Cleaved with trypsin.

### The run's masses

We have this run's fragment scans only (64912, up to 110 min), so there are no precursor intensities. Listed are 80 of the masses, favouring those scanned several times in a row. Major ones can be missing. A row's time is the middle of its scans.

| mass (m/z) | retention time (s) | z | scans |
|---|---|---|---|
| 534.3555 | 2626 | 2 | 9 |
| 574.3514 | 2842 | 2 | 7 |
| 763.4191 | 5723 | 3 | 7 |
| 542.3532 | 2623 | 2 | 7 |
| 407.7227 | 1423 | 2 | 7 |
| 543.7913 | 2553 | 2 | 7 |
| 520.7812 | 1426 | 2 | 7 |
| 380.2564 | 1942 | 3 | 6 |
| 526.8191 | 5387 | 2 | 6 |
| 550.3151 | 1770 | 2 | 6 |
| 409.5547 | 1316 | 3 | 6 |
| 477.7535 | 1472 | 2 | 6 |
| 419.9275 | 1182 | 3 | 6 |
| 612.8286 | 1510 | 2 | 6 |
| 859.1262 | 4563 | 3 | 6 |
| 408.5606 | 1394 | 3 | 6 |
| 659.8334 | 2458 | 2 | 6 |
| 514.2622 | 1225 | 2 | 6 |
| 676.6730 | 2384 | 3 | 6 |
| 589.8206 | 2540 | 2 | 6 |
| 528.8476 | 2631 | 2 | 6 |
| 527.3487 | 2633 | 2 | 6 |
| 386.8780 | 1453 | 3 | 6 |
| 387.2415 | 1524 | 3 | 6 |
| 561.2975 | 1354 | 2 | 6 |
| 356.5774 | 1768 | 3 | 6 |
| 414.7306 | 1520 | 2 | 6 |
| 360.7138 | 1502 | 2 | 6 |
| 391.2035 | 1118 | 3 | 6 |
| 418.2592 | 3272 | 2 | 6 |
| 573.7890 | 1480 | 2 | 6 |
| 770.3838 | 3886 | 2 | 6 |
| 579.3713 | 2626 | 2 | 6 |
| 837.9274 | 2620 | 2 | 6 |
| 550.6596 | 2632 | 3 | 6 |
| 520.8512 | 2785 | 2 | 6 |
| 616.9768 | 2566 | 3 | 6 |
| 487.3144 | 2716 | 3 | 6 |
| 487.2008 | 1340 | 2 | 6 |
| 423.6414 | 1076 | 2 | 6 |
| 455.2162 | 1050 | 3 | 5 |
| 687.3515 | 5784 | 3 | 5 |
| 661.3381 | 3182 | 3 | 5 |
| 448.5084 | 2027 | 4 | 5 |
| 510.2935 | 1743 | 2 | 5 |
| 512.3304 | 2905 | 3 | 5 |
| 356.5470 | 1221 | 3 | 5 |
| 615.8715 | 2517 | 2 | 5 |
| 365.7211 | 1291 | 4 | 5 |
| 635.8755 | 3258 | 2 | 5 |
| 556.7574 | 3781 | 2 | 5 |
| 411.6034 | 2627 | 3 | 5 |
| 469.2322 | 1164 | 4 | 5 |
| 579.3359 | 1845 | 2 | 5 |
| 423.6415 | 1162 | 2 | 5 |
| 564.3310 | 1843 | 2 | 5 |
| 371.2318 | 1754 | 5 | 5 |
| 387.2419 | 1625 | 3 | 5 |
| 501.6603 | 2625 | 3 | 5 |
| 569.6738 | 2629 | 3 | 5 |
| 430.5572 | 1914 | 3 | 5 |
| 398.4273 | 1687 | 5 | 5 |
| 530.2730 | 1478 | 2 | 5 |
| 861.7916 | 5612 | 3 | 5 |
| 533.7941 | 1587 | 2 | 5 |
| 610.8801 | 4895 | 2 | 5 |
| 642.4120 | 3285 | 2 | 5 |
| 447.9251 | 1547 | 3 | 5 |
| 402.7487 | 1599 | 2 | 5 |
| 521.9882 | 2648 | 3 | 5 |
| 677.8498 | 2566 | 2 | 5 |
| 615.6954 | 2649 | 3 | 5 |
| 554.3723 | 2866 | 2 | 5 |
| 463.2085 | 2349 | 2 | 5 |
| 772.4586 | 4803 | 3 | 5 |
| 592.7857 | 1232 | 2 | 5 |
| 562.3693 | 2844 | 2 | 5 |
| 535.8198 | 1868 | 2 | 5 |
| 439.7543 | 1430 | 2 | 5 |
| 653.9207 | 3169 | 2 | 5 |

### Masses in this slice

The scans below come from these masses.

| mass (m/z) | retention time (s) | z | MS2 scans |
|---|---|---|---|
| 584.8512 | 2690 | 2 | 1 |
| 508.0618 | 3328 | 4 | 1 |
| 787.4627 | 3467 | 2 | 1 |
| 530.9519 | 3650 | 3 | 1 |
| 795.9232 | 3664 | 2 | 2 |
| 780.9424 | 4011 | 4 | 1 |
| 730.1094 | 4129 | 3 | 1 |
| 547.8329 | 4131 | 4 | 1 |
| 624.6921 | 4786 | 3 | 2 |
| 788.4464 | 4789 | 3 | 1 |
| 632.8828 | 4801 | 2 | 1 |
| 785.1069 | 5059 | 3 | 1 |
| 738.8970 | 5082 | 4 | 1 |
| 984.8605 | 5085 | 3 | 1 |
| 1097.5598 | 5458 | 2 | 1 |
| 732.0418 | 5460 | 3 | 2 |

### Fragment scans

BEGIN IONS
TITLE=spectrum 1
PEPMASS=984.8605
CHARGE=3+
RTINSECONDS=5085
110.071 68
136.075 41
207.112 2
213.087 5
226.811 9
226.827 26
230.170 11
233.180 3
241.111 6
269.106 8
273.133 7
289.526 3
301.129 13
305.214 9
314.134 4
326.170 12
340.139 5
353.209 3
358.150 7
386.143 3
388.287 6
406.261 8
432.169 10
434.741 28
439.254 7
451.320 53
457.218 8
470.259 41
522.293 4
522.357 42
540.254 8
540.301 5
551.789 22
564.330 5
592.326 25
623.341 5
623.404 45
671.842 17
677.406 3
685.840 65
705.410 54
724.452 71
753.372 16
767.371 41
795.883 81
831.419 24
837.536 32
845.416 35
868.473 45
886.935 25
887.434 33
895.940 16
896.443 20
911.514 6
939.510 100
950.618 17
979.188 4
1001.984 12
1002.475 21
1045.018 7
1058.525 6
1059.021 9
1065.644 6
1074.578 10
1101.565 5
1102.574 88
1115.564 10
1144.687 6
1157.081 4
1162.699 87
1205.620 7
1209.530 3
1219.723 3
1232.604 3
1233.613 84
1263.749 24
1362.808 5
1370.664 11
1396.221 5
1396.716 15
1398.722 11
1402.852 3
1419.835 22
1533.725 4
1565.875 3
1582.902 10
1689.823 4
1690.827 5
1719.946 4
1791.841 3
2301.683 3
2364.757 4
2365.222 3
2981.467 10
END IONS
Fragment ions:
y(1) 451.320
y(2) 522.357
y(3) 623.404
y(4) 724.452
y(5) 837.536
y(6) 950.618
y(7) 1065.644
y(8) 1162.699
y(9) 1263.749
y(10) 1362.808
y(11) 1419.835
y(12) 1582.902
y(13) 1719.946
b(1) 406.261
b(3) 592.326
b(4) 705.410
b(5) 868.473
b(6) 939.510
b(7) 1102.574
b(8) 1233.613
b(9) 1370.664
b(9) 2+ 685.840
b(10) 1533.725
b(10) 2+ 767.371
b(11) 2+ 795.883
b(12) 1689.823
b(12) 2+ 845.416
b(13) 2+ 895.940
b(15) 2+ 1001.984
b(16) 2+ 1058.525
y(8)-H2O 1144.687
y(12)-NH3 1565.875
b(13)-H2O 2+ 886.935
a(3) 564.330
a(6) 911.514
a(7) 1074.578
a(8) 1205.620
precursor-NH3 3+ 979.188
internal PD 213.087
internal MH-CO 241.111
internal MH 269.106
internal HY-CO 273.133
internal HY 301.129
internal TPD 314.134
internal PDL 326.170
internal HYG 358.150
internal YMH 432.169
internal PDLL 439.254
internal HYGV 457.218
internal PDLLT 540.301
imm H 110.071
imm Y 136.075
intact tag 305.214
b(13)-H2O 2+ 13C 887.434
b(13) 2+ 13C 896.443
b(16) 2+ 13C 1059.021
b(12) 13C 1690.827
Peptide: (+304.21)-TGELYAYMHYGVTPDLLTTAK(+304.21)
Probability: 99%
Alternative assignments: none close

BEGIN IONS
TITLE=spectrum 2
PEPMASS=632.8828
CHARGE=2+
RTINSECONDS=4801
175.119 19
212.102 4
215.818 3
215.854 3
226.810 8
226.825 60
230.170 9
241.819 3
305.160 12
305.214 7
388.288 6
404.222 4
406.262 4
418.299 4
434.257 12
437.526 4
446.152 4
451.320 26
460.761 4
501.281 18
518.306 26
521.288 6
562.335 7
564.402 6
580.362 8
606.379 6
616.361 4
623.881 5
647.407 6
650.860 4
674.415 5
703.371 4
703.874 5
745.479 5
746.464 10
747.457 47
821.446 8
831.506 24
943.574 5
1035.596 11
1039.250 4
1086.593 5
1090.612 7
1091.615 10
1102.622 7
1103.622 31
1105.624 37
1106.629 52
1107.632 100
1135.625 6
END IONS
Fragment ions:
y(1) 175.119
y(4) 518.306
y(7) 831.506
b(1) 434.257
b(2) 521.288
b(4) 747.457
b(6) 943.574
y(2)-NH3 305.160
y(4)-NH3 501.281
b(3)-H2O 616.361
a(1) 406.262
a(3) 606.379
precursor-H2O 2+ 623.881
intact tag 305.214
Peptide: (+304.21)-ESLIPVFR
Probability: 95%
Alternative assignments: none close

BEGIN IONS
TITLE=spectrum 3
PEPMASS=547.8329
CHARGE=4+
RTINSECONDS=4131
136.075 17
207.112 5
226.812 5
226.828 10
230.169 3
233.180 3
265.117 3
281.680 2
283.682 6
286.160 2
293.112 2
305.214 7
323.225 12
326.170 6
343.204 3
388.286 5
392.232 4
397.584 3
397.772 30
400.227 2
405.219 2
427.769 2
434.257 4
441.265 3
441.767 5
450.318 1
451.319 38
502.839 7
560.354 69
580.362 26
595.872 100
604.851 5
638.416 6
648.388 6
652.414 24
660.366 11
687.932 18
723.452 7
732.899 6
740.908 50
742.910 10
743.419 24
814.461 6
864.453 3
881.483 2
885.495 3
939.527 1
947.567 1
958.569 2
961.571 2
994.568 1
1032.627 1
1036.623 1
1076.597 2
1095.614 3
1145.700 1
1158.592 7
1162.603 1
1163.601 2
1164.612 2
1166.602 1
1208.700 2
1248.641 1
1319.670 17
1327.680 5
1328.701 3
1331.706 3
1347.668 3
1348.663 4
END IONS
Fragment ions:
y(1) 451.319
y(2) 580.362
y(3) 743.419
y(4) 814.461
y(5) 885.495
b(2) 2+ 397.772
b(4) 2+ 502.839
b(5) 2+ 560.354
b(6) 2+ 595.872
b(7) 2+ 652.414
b(8) 2+ 687.932
b(9) 2+ 723.452
y(2)-H2O 2+ 281.680
internal YE-CO 265.117
internal YE 293.112
internal PLD 326.170
imm Y 136.075
intact tag 305.214
Peptide: (+304.21)-GK(+304.21)PLDAIAAYEK(+304.21)
Probability: 99%
Alternative assignments: none close

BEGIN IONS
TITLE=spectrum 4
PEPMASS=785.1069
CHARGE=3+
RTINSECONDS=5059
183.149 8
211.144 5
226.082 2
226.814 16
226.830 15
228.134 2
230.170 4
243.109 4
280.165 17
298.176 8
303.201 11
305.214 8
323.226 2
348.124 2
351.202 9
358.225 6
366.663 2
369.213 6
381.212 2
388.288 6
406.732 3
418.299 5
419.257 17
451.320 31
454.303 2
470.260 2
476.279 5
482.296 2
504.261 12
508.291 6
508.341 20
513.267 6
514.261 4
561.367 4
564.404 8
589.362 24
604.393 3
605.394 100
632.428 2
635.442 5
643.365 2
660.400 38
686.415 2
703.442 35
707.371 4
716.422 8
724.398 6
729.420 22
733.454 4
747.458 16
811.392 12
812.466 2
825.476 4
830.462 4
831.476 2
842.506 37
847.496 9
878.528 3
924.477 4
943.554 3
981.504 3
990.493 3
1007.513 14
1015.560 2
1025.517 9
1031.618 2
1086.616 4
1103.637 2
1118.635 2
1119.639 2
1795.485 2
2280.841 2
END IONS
Fragment ions:
y(1) 451.320
y(2) 508.341
y(3) 605.394
y(3) 2+ 303.201
y(4) 733.454
y(5) 847.496
y(7) 1031.618
b(1) 419.257
b(2) 476.279
b(3) 589.362
b(4) 660.400
b(5) 811.392
b(6) 924.477
b(7) 1025.517
y(4)-NH3 716.422
y(5)-NH3 830.462
y(6)-NH3 943.554
b(7)-H2O 1007.513
a(3) 561.367
internal PI-CO 183.149
internal PI 211.144
internal LN 228.134
internal NQ 243.109
internal PIS-H2O 280.165
internal PIS 298.176
internal PISA 369.213
internal PISAL 482.296
intact tag 305.214
Peptide: (+304.21)-NGLAC(+47.98)ITPISALNQPGK(+304.21)
Probability: 90%
Alternative assignments: none close

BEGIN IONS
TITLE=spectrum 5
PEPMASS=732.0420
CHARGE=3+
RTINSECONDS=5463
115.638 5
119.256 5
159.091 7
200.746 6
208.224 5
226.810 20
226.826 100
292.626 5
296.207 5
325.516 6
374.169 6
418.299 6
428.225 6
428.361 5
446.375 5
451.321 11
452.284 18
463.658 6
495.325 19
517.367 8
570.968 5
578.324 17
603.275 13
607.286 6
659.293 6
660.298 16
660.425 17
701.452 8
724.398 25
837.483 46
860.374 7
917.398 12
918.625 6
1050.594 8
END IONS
Fragment ions:
y(6) 724.398
y(7) 837.483
y(9) 1050.594
b(1) 452.284
b(2) 603.275
b(3) 660.298
b(5) 860.374
b(6) 917.398
Peptide: (+304.21)-FC(+47.98)GAEGLNNVITLSTFR
Probability: 90%
Alternative assignments: none close

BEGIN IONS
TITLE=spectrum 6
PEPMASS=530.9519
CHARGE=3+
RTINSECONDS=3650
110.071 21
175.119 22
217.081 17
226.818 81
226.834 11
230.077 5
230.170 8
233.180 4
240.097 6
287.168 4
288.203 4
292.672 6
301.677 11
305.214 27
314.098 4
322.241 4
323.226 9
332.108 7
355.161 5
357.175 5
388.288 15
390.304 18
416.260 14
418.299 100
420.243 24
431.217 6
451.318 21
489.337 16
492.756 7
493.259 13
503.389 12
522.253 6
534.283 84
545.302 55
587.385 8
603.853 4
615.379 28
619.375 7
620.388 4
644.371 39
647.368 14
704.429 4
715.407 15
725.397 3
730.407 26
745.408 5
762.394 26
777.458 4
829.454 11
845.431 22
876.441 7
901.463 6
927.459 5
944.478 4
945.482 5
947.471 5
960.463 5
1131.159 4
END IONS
Fragment ions:
y(1) 175.119
y(2) 288.203
y(3) 416.260
y(4) 545.302
y(5) 644.371
y(6) 715.407
y(7) 829.454
y(8) 944.478
b(1) 420.243
b(2) 534.283
b(3) 647.368
b(4) 762.394
b(5) 876.441
b(6) 947.471
y(8)-NH3 927.459
a(3) 619.375
internal VEQ 357.175
intact tag 305.214
Peptide: (+304.21)-N(+0.98)NLDNAVEQLR
Probability: 95%
Alternative assignments: none close

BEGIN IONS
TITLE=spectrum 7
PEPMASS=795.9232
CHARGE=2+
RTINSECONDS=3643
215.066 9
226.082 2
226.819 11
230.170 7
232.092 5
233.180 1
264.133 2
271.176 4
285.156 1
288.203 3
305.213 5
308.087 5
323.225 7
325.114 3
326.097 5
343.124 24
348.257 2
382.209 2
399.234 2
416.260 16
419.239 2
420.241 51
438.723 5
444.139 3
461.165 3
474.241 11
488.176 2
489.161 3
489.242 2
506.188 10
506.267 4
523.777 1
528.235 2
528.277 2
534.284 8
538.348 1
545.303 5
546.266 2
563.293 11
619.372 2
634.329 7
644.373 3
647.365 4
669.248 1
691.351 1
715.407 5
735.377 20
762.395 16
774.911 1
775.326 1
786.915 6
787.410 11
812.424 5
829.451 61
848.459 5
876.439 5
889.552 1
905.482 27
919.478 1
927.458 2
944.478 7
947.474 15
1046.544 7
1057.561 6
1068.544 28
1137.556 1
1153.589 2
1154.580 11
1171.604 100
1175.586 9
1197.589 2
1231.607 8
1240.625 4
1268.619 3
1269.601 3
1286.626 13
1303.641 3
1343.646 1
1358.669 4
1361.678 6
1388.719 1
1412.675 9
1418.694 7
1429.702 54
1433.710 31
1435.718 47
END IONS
Same neutral mass as scan 6, at another charge and at about the same time. Recurring here: that scan's b(6), y(2), y(3), y(4), y(5), y(6), y(7) and y(8).
Fragment ions:
y(2) 288.203
y(3) 416.260
y(4) 545.303
y(5) 644.373
y(6) 715.407
y(7) 829.451
y(8) 944.478
y(9) 1057.561
y(10) 1171.604
b(1) 420.241
b(2) 534.284
b(3) 647.365
b(4) 762.395
b(5) 876.439
b(6) 947.474
b(7) 1046.544
b(8) 1175.586
b(9) 1303.641
y(2)-NH3 271.176
y(3)-NH3 399.234
y(4)-NH3 528.277
y(7)-NH3 812.424
y(8)-NH3 927.458
y(10)-H2O 1153.589
y(10)-NH3 1154.580
b(9)-NH3 1286.626
a(3) 619.372
a(6) 919.478
precursor-H2O 2+ 786.915
precursor-NH3 2+ 787.410
internal NAV 285.156
intact tag 305.213
Peptide: (+304.21)-N(+0.98)NLDNAVEQLR
Probability: 99%
Alternative assignments: none close

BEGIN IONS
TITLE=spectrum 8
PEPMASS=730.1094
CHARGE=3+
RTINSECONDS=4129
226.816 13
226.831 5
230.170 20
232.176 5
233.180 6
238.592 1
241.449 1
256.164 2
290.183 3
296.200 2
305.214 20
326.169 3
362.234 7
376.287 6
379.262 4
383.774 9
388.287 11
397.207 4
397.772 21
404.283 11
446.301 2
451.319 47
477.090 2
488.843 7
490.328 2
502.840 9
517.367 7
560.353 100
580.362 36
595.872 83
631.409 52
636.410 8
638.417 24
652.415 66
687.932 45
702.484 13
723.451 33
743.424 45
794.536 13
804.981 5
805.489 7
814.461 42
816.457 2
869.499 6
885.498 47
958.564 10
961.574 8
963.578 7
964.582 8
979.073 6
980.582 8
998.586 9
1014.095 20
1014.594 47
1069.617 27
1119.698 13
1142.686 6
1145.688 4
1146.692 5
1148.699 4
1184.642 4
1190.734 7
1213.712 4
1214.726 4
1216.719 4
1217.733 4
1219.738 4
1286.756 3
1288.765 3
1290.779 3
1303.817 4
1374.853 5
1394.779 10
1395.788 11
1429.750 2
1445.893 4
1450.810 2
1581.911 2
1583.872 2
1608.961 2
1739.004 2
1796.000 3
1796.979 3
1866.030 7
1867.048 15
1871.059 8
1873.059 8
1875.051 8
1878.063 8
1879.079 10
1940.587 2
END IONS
The same neutral mass as scan 3, at another charge and at about the same time. Recurring here: scan 3's b(7) 2+, b(8) 2+, b(9) 2+, y(1), y(2), y(3), y(4) and y(5).
Fragment ions:
y(1) 451.319
y(2) 580.362
y(3) 743.424
y(4) 814.461
y(5) 885.498
y(6) 998.586
y(7) 1069.617
y(8) 1184.642
y(10) 1394.779
b(1) 362.234
b(2) 794.536
b(2) 2+ 397.772
b(3) 2+ 446.301
b(4) 2+ 502.840
b(5) 1119.698
b(5) 2+ 560.353
b(6) 1190.734
b(6) 2+ 595.872
b(7) 1303.817
b(7) 2+ 652.415
b(8) 1374.853
b(8) 2+ 687.932
b(9) 1445.893
b(9) 2+ 723.451
b(10) 1608.961
b(10) 2+ 804.981
b(11) 2+ 869.499
internal AIA 256.164
internal PLD 326.169
internal PLDA 397.207
intact tag 305.214
b(10) 2+ 13C 805.489
y(10) 13C 1395.788
Peptide: (+304.21)-GK(+304.21)PLDAIAAYEK(+304.21)
Probability: 99%
Alternative assignments: none close

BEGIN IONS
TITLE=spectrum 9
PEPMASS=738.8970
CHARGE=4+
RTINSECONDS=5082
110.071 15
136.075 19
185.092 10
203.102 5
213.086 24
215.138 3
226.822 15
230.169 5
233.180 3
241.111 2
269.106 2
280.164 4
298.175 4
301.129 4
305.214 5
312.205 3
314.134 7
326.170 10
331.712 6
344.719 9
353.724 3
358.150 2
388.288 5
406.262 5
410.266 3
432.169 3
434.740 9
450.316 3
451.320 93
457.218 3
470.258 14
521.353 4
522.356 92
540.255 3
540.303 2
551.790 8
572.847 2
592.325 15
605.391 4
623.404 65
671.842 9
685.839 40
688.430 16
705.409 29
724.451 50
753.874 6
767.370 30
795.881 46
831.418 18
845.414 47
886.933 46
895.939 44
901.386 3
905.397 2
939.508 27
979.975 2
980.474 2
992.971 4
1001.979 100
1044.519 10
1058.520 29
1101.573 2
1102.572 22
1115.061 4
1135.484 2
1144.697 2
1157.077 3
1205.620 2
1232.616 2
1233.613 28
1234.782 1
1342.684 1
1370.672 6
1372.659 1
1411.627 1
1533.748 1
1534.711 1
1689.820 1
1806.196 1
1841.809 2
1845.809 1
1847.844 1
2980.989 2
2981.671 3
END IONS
Same neutral mass as scan 1, at another charge and at about the same time. Recurring here: scan 1's b(12) 2+, b(13) 2+, b(15) 2+, b(16) 2+, y(1), y(2), y(3) and y(4).
Fragment ions:
y(1) 451.320
y(2) 522.356
y(3) 623.404
y(3) 2+ 312.205
y(4) 724.451
b(1) 406.262
b(3) 592.325
b(4) 705.409
b(6) 939.508
b(7) 1102.572
b(8) 1233.613
b(9) 1370.672
b(9) 2+ 685.839
b(10) 2+ 767.370
b(11) 2+ 795.881
b(12) 1689.820
b(12) 2+ 845.414
b(13) 2+ 895.939
b(15) 2+ 1001.979
b(16) 2+ 1058.520
b(17) 2+ 1115.061
y(3)-H2O 605.391
y(4)-H2O 2+ 353.724
y(5)-H2O 2+ 410.266
y(8)-H2O 1144.697
y(8)-H2O 2+ 572.847
b(13)-H2O 2+ 886.933
b(15)-H2O 2+ 992.971
a(8) 1205.620
a(9) 1342.684
internal PD-CO 185.092
internal TT 203.102
internal PD 213.086
internal LT 215.138
internal MH-CO 241.111
internal MH 269.106
internal VTP-H2O 280.164
internal VTP 298.175
internal HY 301.129
internal TPD 314.134
internal PDL 326.170
internal HYG 358.150
internal YMH 432.169
internal HYGV 457.218
internal PDLLT 540.303
imm H 110.071
imm Y 136.075
intact tag 305.214
Peptide: (+304.21)-TGELYAYMHYGVTPDLLTTAK(+304.21)
Probability: 99%
Alternative assignments: none close

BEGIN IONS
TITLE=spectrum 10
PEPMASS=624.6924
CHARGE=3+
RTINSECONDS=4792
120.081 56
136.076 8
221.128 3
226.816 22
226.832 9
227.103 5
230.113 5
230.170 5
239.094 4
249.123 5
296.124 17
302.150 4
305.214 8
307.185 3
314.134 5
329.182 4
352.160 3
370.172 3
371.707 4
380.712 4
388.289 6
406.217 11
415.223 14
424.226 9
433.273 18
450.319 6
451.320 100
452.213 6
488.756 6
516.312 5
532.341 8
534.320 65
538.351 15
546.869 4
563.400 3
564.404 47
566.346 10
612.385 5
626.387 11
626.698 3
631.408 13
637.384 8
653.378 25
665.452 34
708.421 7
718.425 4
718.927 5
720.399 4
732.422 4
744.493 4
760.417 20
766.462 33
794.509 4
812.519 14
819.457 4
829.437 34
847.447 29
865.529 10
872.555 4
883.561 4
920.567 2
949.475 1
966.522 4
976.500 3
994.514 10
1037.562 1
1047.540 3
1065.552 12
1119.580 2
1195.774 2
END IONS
Fragment ions: none made
Peptide: no confident match

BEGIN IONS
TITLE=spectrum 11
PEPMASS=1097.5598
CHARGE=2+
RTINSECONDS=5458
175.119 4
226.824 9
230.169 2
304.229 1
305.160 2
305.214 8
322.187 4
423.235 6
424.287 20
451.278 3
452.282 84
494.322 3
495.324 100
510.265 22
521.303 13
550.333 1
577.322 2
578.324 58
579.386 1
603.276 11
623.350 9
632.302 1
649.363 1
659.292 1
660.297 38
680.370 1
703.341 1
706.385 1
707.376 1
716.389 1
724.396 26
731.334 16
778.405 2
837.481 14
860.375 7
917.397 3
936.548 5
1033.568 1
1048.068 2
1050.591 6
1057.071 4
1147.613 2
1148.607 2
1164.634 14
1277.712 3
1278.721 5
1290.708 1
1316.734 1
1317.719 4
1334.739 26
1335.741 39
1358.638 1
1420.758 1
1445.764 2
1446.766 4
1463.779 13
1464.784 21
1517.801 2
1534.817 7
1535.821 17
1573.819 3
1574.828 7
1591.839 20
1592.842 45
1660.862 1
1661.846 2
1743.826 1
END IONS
The same neutral mass as scan 5, in a different charge state and at about the same time. Recurring here: scan 5's b(1), b(2), b(3), b(5), b(6), y(6), y(7) and y(9).
Fragment ions:
y(1) 175.119
y(2) 322.187
y(3) 423.235
y(4) 510.265
y(5) 623.350
y(6) 724.396
y(7) 837.481
y(8) 936.548
y(9) 1050.591
y(10) 1164.634
y(11) 1277.712
y(12) 1334.739
y(13) 1463.779
y(14) 1534.817
y(15) 1591.839
b(1) 452.282
b(2) 603.276
b(3) 660.297
b(4) 731.334
b(5) 860.375
b(6) 917.397
y(2)-NH3 305.160
y(6)-H2O 706.385
y(6)-NH3 707.376
y(9)-NH3 1033.568
y(10)-NH3 1147.613
y(12)-H2O 1316.734
y(12)-NH3 1317.719
y(13)-H2O 1445.764
y(13)-NH3 1446.766
y(14)-NH3 1517.801
y(15)-H2O 1573.819
a(1) 424.287
a(3) 632.302
a(4) 703.341
intact tag 305.214
y(10)-NH3 13C 1148.607
y(12) 13C 1335.741
y(13) 13C 1464.784
Peptide: (+304.21)-FC(+47.98)GAEGLNNVITLSTFR
Probability: 90%
Alternative assignments: none close

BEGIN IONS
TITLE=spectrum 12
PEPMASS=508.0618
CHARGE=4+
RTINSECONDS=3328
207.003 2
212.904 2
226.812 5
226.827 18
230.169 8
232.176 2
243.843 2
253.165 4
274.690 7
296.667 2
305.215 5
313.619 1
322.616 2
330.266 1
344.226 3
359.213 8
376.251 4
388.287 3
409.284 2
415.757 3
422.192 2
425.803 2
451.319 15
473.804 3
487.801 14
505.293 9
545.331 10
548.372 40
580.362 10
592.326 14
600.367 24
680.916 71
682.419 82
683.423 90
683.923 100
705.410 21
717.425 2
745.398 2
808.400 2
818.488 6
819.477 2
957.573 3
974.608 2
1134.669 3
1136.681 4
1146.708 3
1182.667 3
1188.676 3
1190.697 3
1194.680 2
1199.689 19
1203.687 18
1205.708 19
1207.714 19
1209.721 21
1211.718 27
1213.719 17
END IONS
Fragment ions:
y(1) 451.319
y(2) 580.362
y(3) 717.425
y(3) 2+ 359.213
y(4) 2+ 415.757
b(2) 2+ 425.803
b(5) 2+ 600.367
intact tag 305.215
Peptide: (+304.21)-K(+304.21)LYADLHEK(+304.21)
Probability: 90%
Alternative assignments: none close
Probable co-eluting peptide: (+304.21)-AESLLRPK(+304.21)/3 at m/z 507.99, with b(2) 505.293, y(2) 548.372, b(3) 592.326, b(4) 705.410, b(5) 818.488, y(7) 1146.708

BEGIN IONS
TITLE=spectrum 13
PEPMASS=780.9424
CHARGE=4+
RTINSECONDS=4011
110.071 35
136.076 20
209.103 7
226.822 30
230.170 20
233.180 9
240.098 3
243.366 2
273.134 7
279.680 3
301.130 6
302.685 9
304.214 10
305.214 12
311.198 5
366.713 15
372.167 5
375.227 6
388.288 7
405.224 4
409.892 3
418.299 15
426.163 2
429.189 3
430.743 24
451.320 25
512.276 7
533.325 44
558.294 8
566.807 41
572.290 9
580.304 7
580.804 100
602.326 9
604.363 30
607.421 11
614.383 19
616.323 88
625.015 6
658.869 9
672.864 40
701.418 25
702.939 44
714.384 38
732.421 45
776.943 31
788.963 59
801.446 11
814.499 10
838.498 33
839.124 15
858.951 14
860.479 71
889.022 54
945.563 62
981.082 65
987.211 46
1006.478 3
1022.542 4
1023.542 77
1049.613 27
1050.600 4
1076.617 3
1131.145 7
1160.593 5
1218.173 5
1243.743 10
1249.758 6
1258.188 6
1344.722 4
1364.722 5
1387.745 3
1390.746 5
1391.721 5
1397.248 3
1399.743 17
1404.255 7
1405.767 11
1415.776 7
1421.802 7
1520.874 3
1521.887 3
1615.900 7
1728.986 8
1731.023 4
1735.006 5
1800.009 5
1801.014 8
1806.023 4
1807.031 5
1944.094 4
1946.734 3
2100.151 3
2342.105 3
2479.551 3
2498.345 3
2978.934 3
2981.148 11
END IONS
Fragment ions:
y(1) 451.320
y(2) 614.383
y(3) 701.418
y(4) 814.499
y(7) 2+ 702.939
y(9) 2+ 788.963
y(10) 2+ 838.498
y(11) 2+ 889.022
y(12) 2+ 945.563
y(13) 2+ 981.082
y(14) 2+ 1049.613
y(15) 2+ 1131.145
b(1) 418.299
b(2) 533.325
b(3) 604.363
b(4) 732.421
b(5) 860.479
b(6) 1023.542
b(7) 1160.593
b(7) 2+ 580.804
b(8) 2+ 616.323
b(9) 1344.722
b(9) 2+ 672.864
b(13) 2+ 858.951
b(7)-NH3 2+ 572.290
b(10)-H2O 2+ 714.384
internal HA 209.103
internal YH-CO 273.134
internal YH 301.130
internal YHA 372.167
internal QYH 429.189
imm H 110.071
imm Y 136.076
intact tag 305.214
Peptide: (+304.21)-LDAQQYHALTVGDK(+304.21)GTLSYK(+304.21)
Probability: 99%
Alternative assignments: none close

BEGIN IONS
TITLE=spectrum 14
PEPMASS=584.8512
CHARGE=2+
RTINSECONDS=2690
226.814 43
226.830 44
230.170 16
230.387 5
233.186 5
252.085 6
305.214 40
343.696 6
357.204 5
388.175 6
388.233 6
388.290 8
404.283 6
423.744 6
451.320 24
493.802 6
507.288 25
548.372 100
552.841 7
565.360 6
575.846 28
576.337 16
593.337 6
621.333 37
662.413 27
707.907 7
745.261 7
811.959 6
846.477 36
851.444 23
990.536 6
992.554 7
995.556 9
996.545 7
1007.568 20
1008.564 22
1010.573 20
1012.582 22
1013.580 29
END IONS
Fragment ions: none made
Peptide: no confident match

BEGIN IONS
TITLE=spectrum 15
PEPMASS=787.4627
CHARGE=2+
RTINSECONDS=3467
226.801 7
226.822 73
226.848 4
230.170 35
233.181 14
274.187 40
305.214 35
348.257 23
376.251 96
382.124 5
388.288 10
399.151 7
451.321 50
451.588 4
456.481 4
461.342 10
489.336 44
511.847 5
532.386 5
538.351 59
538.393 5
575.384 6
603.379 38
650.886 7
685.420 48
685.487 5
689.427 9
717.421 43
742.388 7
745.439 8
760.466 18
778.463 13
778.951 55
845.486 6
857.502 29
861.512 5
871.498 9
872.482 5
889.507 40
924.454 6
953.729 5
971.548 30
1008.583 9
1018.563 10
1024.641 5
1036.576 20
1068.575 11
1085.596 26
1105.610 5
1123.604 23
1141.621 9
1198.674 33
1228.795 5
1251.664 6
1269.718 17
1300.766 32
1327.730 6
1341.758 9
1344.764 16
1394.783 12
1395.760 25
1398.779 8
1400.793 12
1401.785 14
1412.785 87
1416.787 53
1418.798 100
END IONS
Fragment ions:
y(1) 451.321
y(2) 538.351
y(3) 685.420
y(5) 857.502
y(6) 971.548
y(7) 1085.596
y(8) 1198.674
b(1) 376.251
b(2) 489.336
b(3) 603.379
b(4) 717.421
b(6) 889.507
b(7) 1036.576
b(8) 1123.604
b(6)-H2O 871.498
b(6)-NH3 872.482
b(7)-H2O 1018.563
a(1) 348.257
a(2) 461.342
a(3) 575.384
a(4) 689.427
a(6) 861.512
a(7) 1008.583
precursor-H2O 2+ 778.463
precursor-NH3 2+ 778.951
intact tag 305.214
Peptide: (+304.21)-ALNNATFSK(+304.21)
Probability: 99%
Alternative assignments: none close

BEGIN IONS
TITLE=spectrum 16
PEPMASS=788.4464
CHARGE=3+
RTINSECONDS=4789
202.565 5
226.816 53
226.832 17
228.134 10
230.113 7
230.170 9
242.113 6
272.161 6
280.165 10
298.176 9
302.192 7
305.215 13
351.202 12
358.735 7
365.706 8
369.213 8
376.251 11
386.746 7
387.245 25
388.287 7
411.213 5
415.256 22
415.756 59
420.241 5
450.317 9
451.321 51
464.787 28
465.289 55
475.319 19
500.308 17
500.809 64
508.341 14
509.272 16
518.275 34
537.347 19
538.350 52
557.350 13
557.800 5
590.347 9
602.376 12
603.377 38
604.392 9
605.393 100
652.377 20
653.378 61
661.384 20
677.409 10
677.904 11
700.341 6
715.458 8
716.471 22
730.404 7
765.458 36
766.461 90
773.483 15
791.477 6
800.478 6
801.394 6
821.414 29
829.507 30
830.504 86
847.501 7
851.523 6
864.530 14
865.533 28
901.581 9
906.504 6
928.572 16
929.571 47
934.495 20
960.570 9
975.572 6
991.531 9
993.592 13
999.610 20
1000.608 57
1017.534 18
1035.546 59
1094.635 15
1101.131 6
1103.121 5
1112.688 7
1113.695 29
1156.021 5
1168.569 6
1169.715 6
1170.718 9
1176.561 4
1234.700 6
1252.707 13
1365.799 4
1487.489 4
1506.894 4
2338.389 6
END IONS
Against scan 4, this peptide measures about 10.02 Da heavier. Shared peaks include that scan's y(1), y(2), y(3) and y(5). Shifted by that mass: that scan's b(5) to 821.414, b(6) to 934.495, b(7) to 1035.546.
Fragment ions:
y(1) 451.321
y(2) 508.341
y(3) 605.393
y(5) 847.501
b(1) 420.241
b(3) 590.347
b(4) 661.384
b(5) 821.414
b(6) 934.495
b(7) 1035.546
b(7)-H2O 1017.534
a(6) 906.504
intact tag 305.215
Peptide: (+304.21)-N(+0.98)GLAC(+57.02)ITPISALNQPGK(+304.21)
Probability: 99%
Alternative assignments: none close

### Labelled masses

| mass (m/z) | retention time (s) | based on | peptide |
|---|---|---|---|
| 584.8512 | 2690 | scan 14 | unknown |
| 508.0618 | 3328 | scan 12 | (+304.21)-K(+304.21)LYADLHEK(+304.21) |
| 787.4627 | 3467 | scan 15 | (+304.21)-ALNNATFSK(+304.21) |
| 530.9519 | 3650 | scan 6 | (+304.21)-N(+0.98)NLDNAVEQLR |
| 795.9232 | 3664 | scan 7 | (+304.21)-N(+0.98)NLDNAVEQLR |
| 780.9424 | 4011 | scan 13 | (+304.21)-LDAQQYHALTVGDK(+304.21)GTLSYK(+304.21) |
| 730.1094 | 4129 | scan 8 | (+304.21)-GK(+304.21)PLDAIAAYEK(+304.21) |
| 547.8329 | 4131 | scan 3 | (+304.21)-GK(+304.21)PLDAIAAYEK(+304.21) |
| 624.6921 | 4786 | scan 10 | unknown |
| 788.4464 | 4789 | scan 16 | (+304.21)-N(+0.98)GLAC(+57.02)ITPISALNQPGK(+304.21) |
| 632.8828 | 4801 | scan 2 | (+304.21)-ESLIPVFR |
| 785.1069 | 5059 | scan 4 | (+304.21)-NGLAC(+47.98)ITPISALNQPGK(+304.21) |
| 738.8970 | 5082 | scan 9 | (+304.21)-TGELYAYMHYGVTPDLLTTAK(+304.21) |
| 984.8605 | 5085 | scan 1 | (+304.21)-TGELYAYMHYGVTPDLLTTAK(+304.21) |
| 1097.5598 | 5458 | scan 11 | (+304.21)-FC(+47.98)GAEGLNNVITLSTFR |
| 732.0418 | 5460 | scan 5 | (+304.21)-FC(+47.98)GAEGLNNVITLSTFR |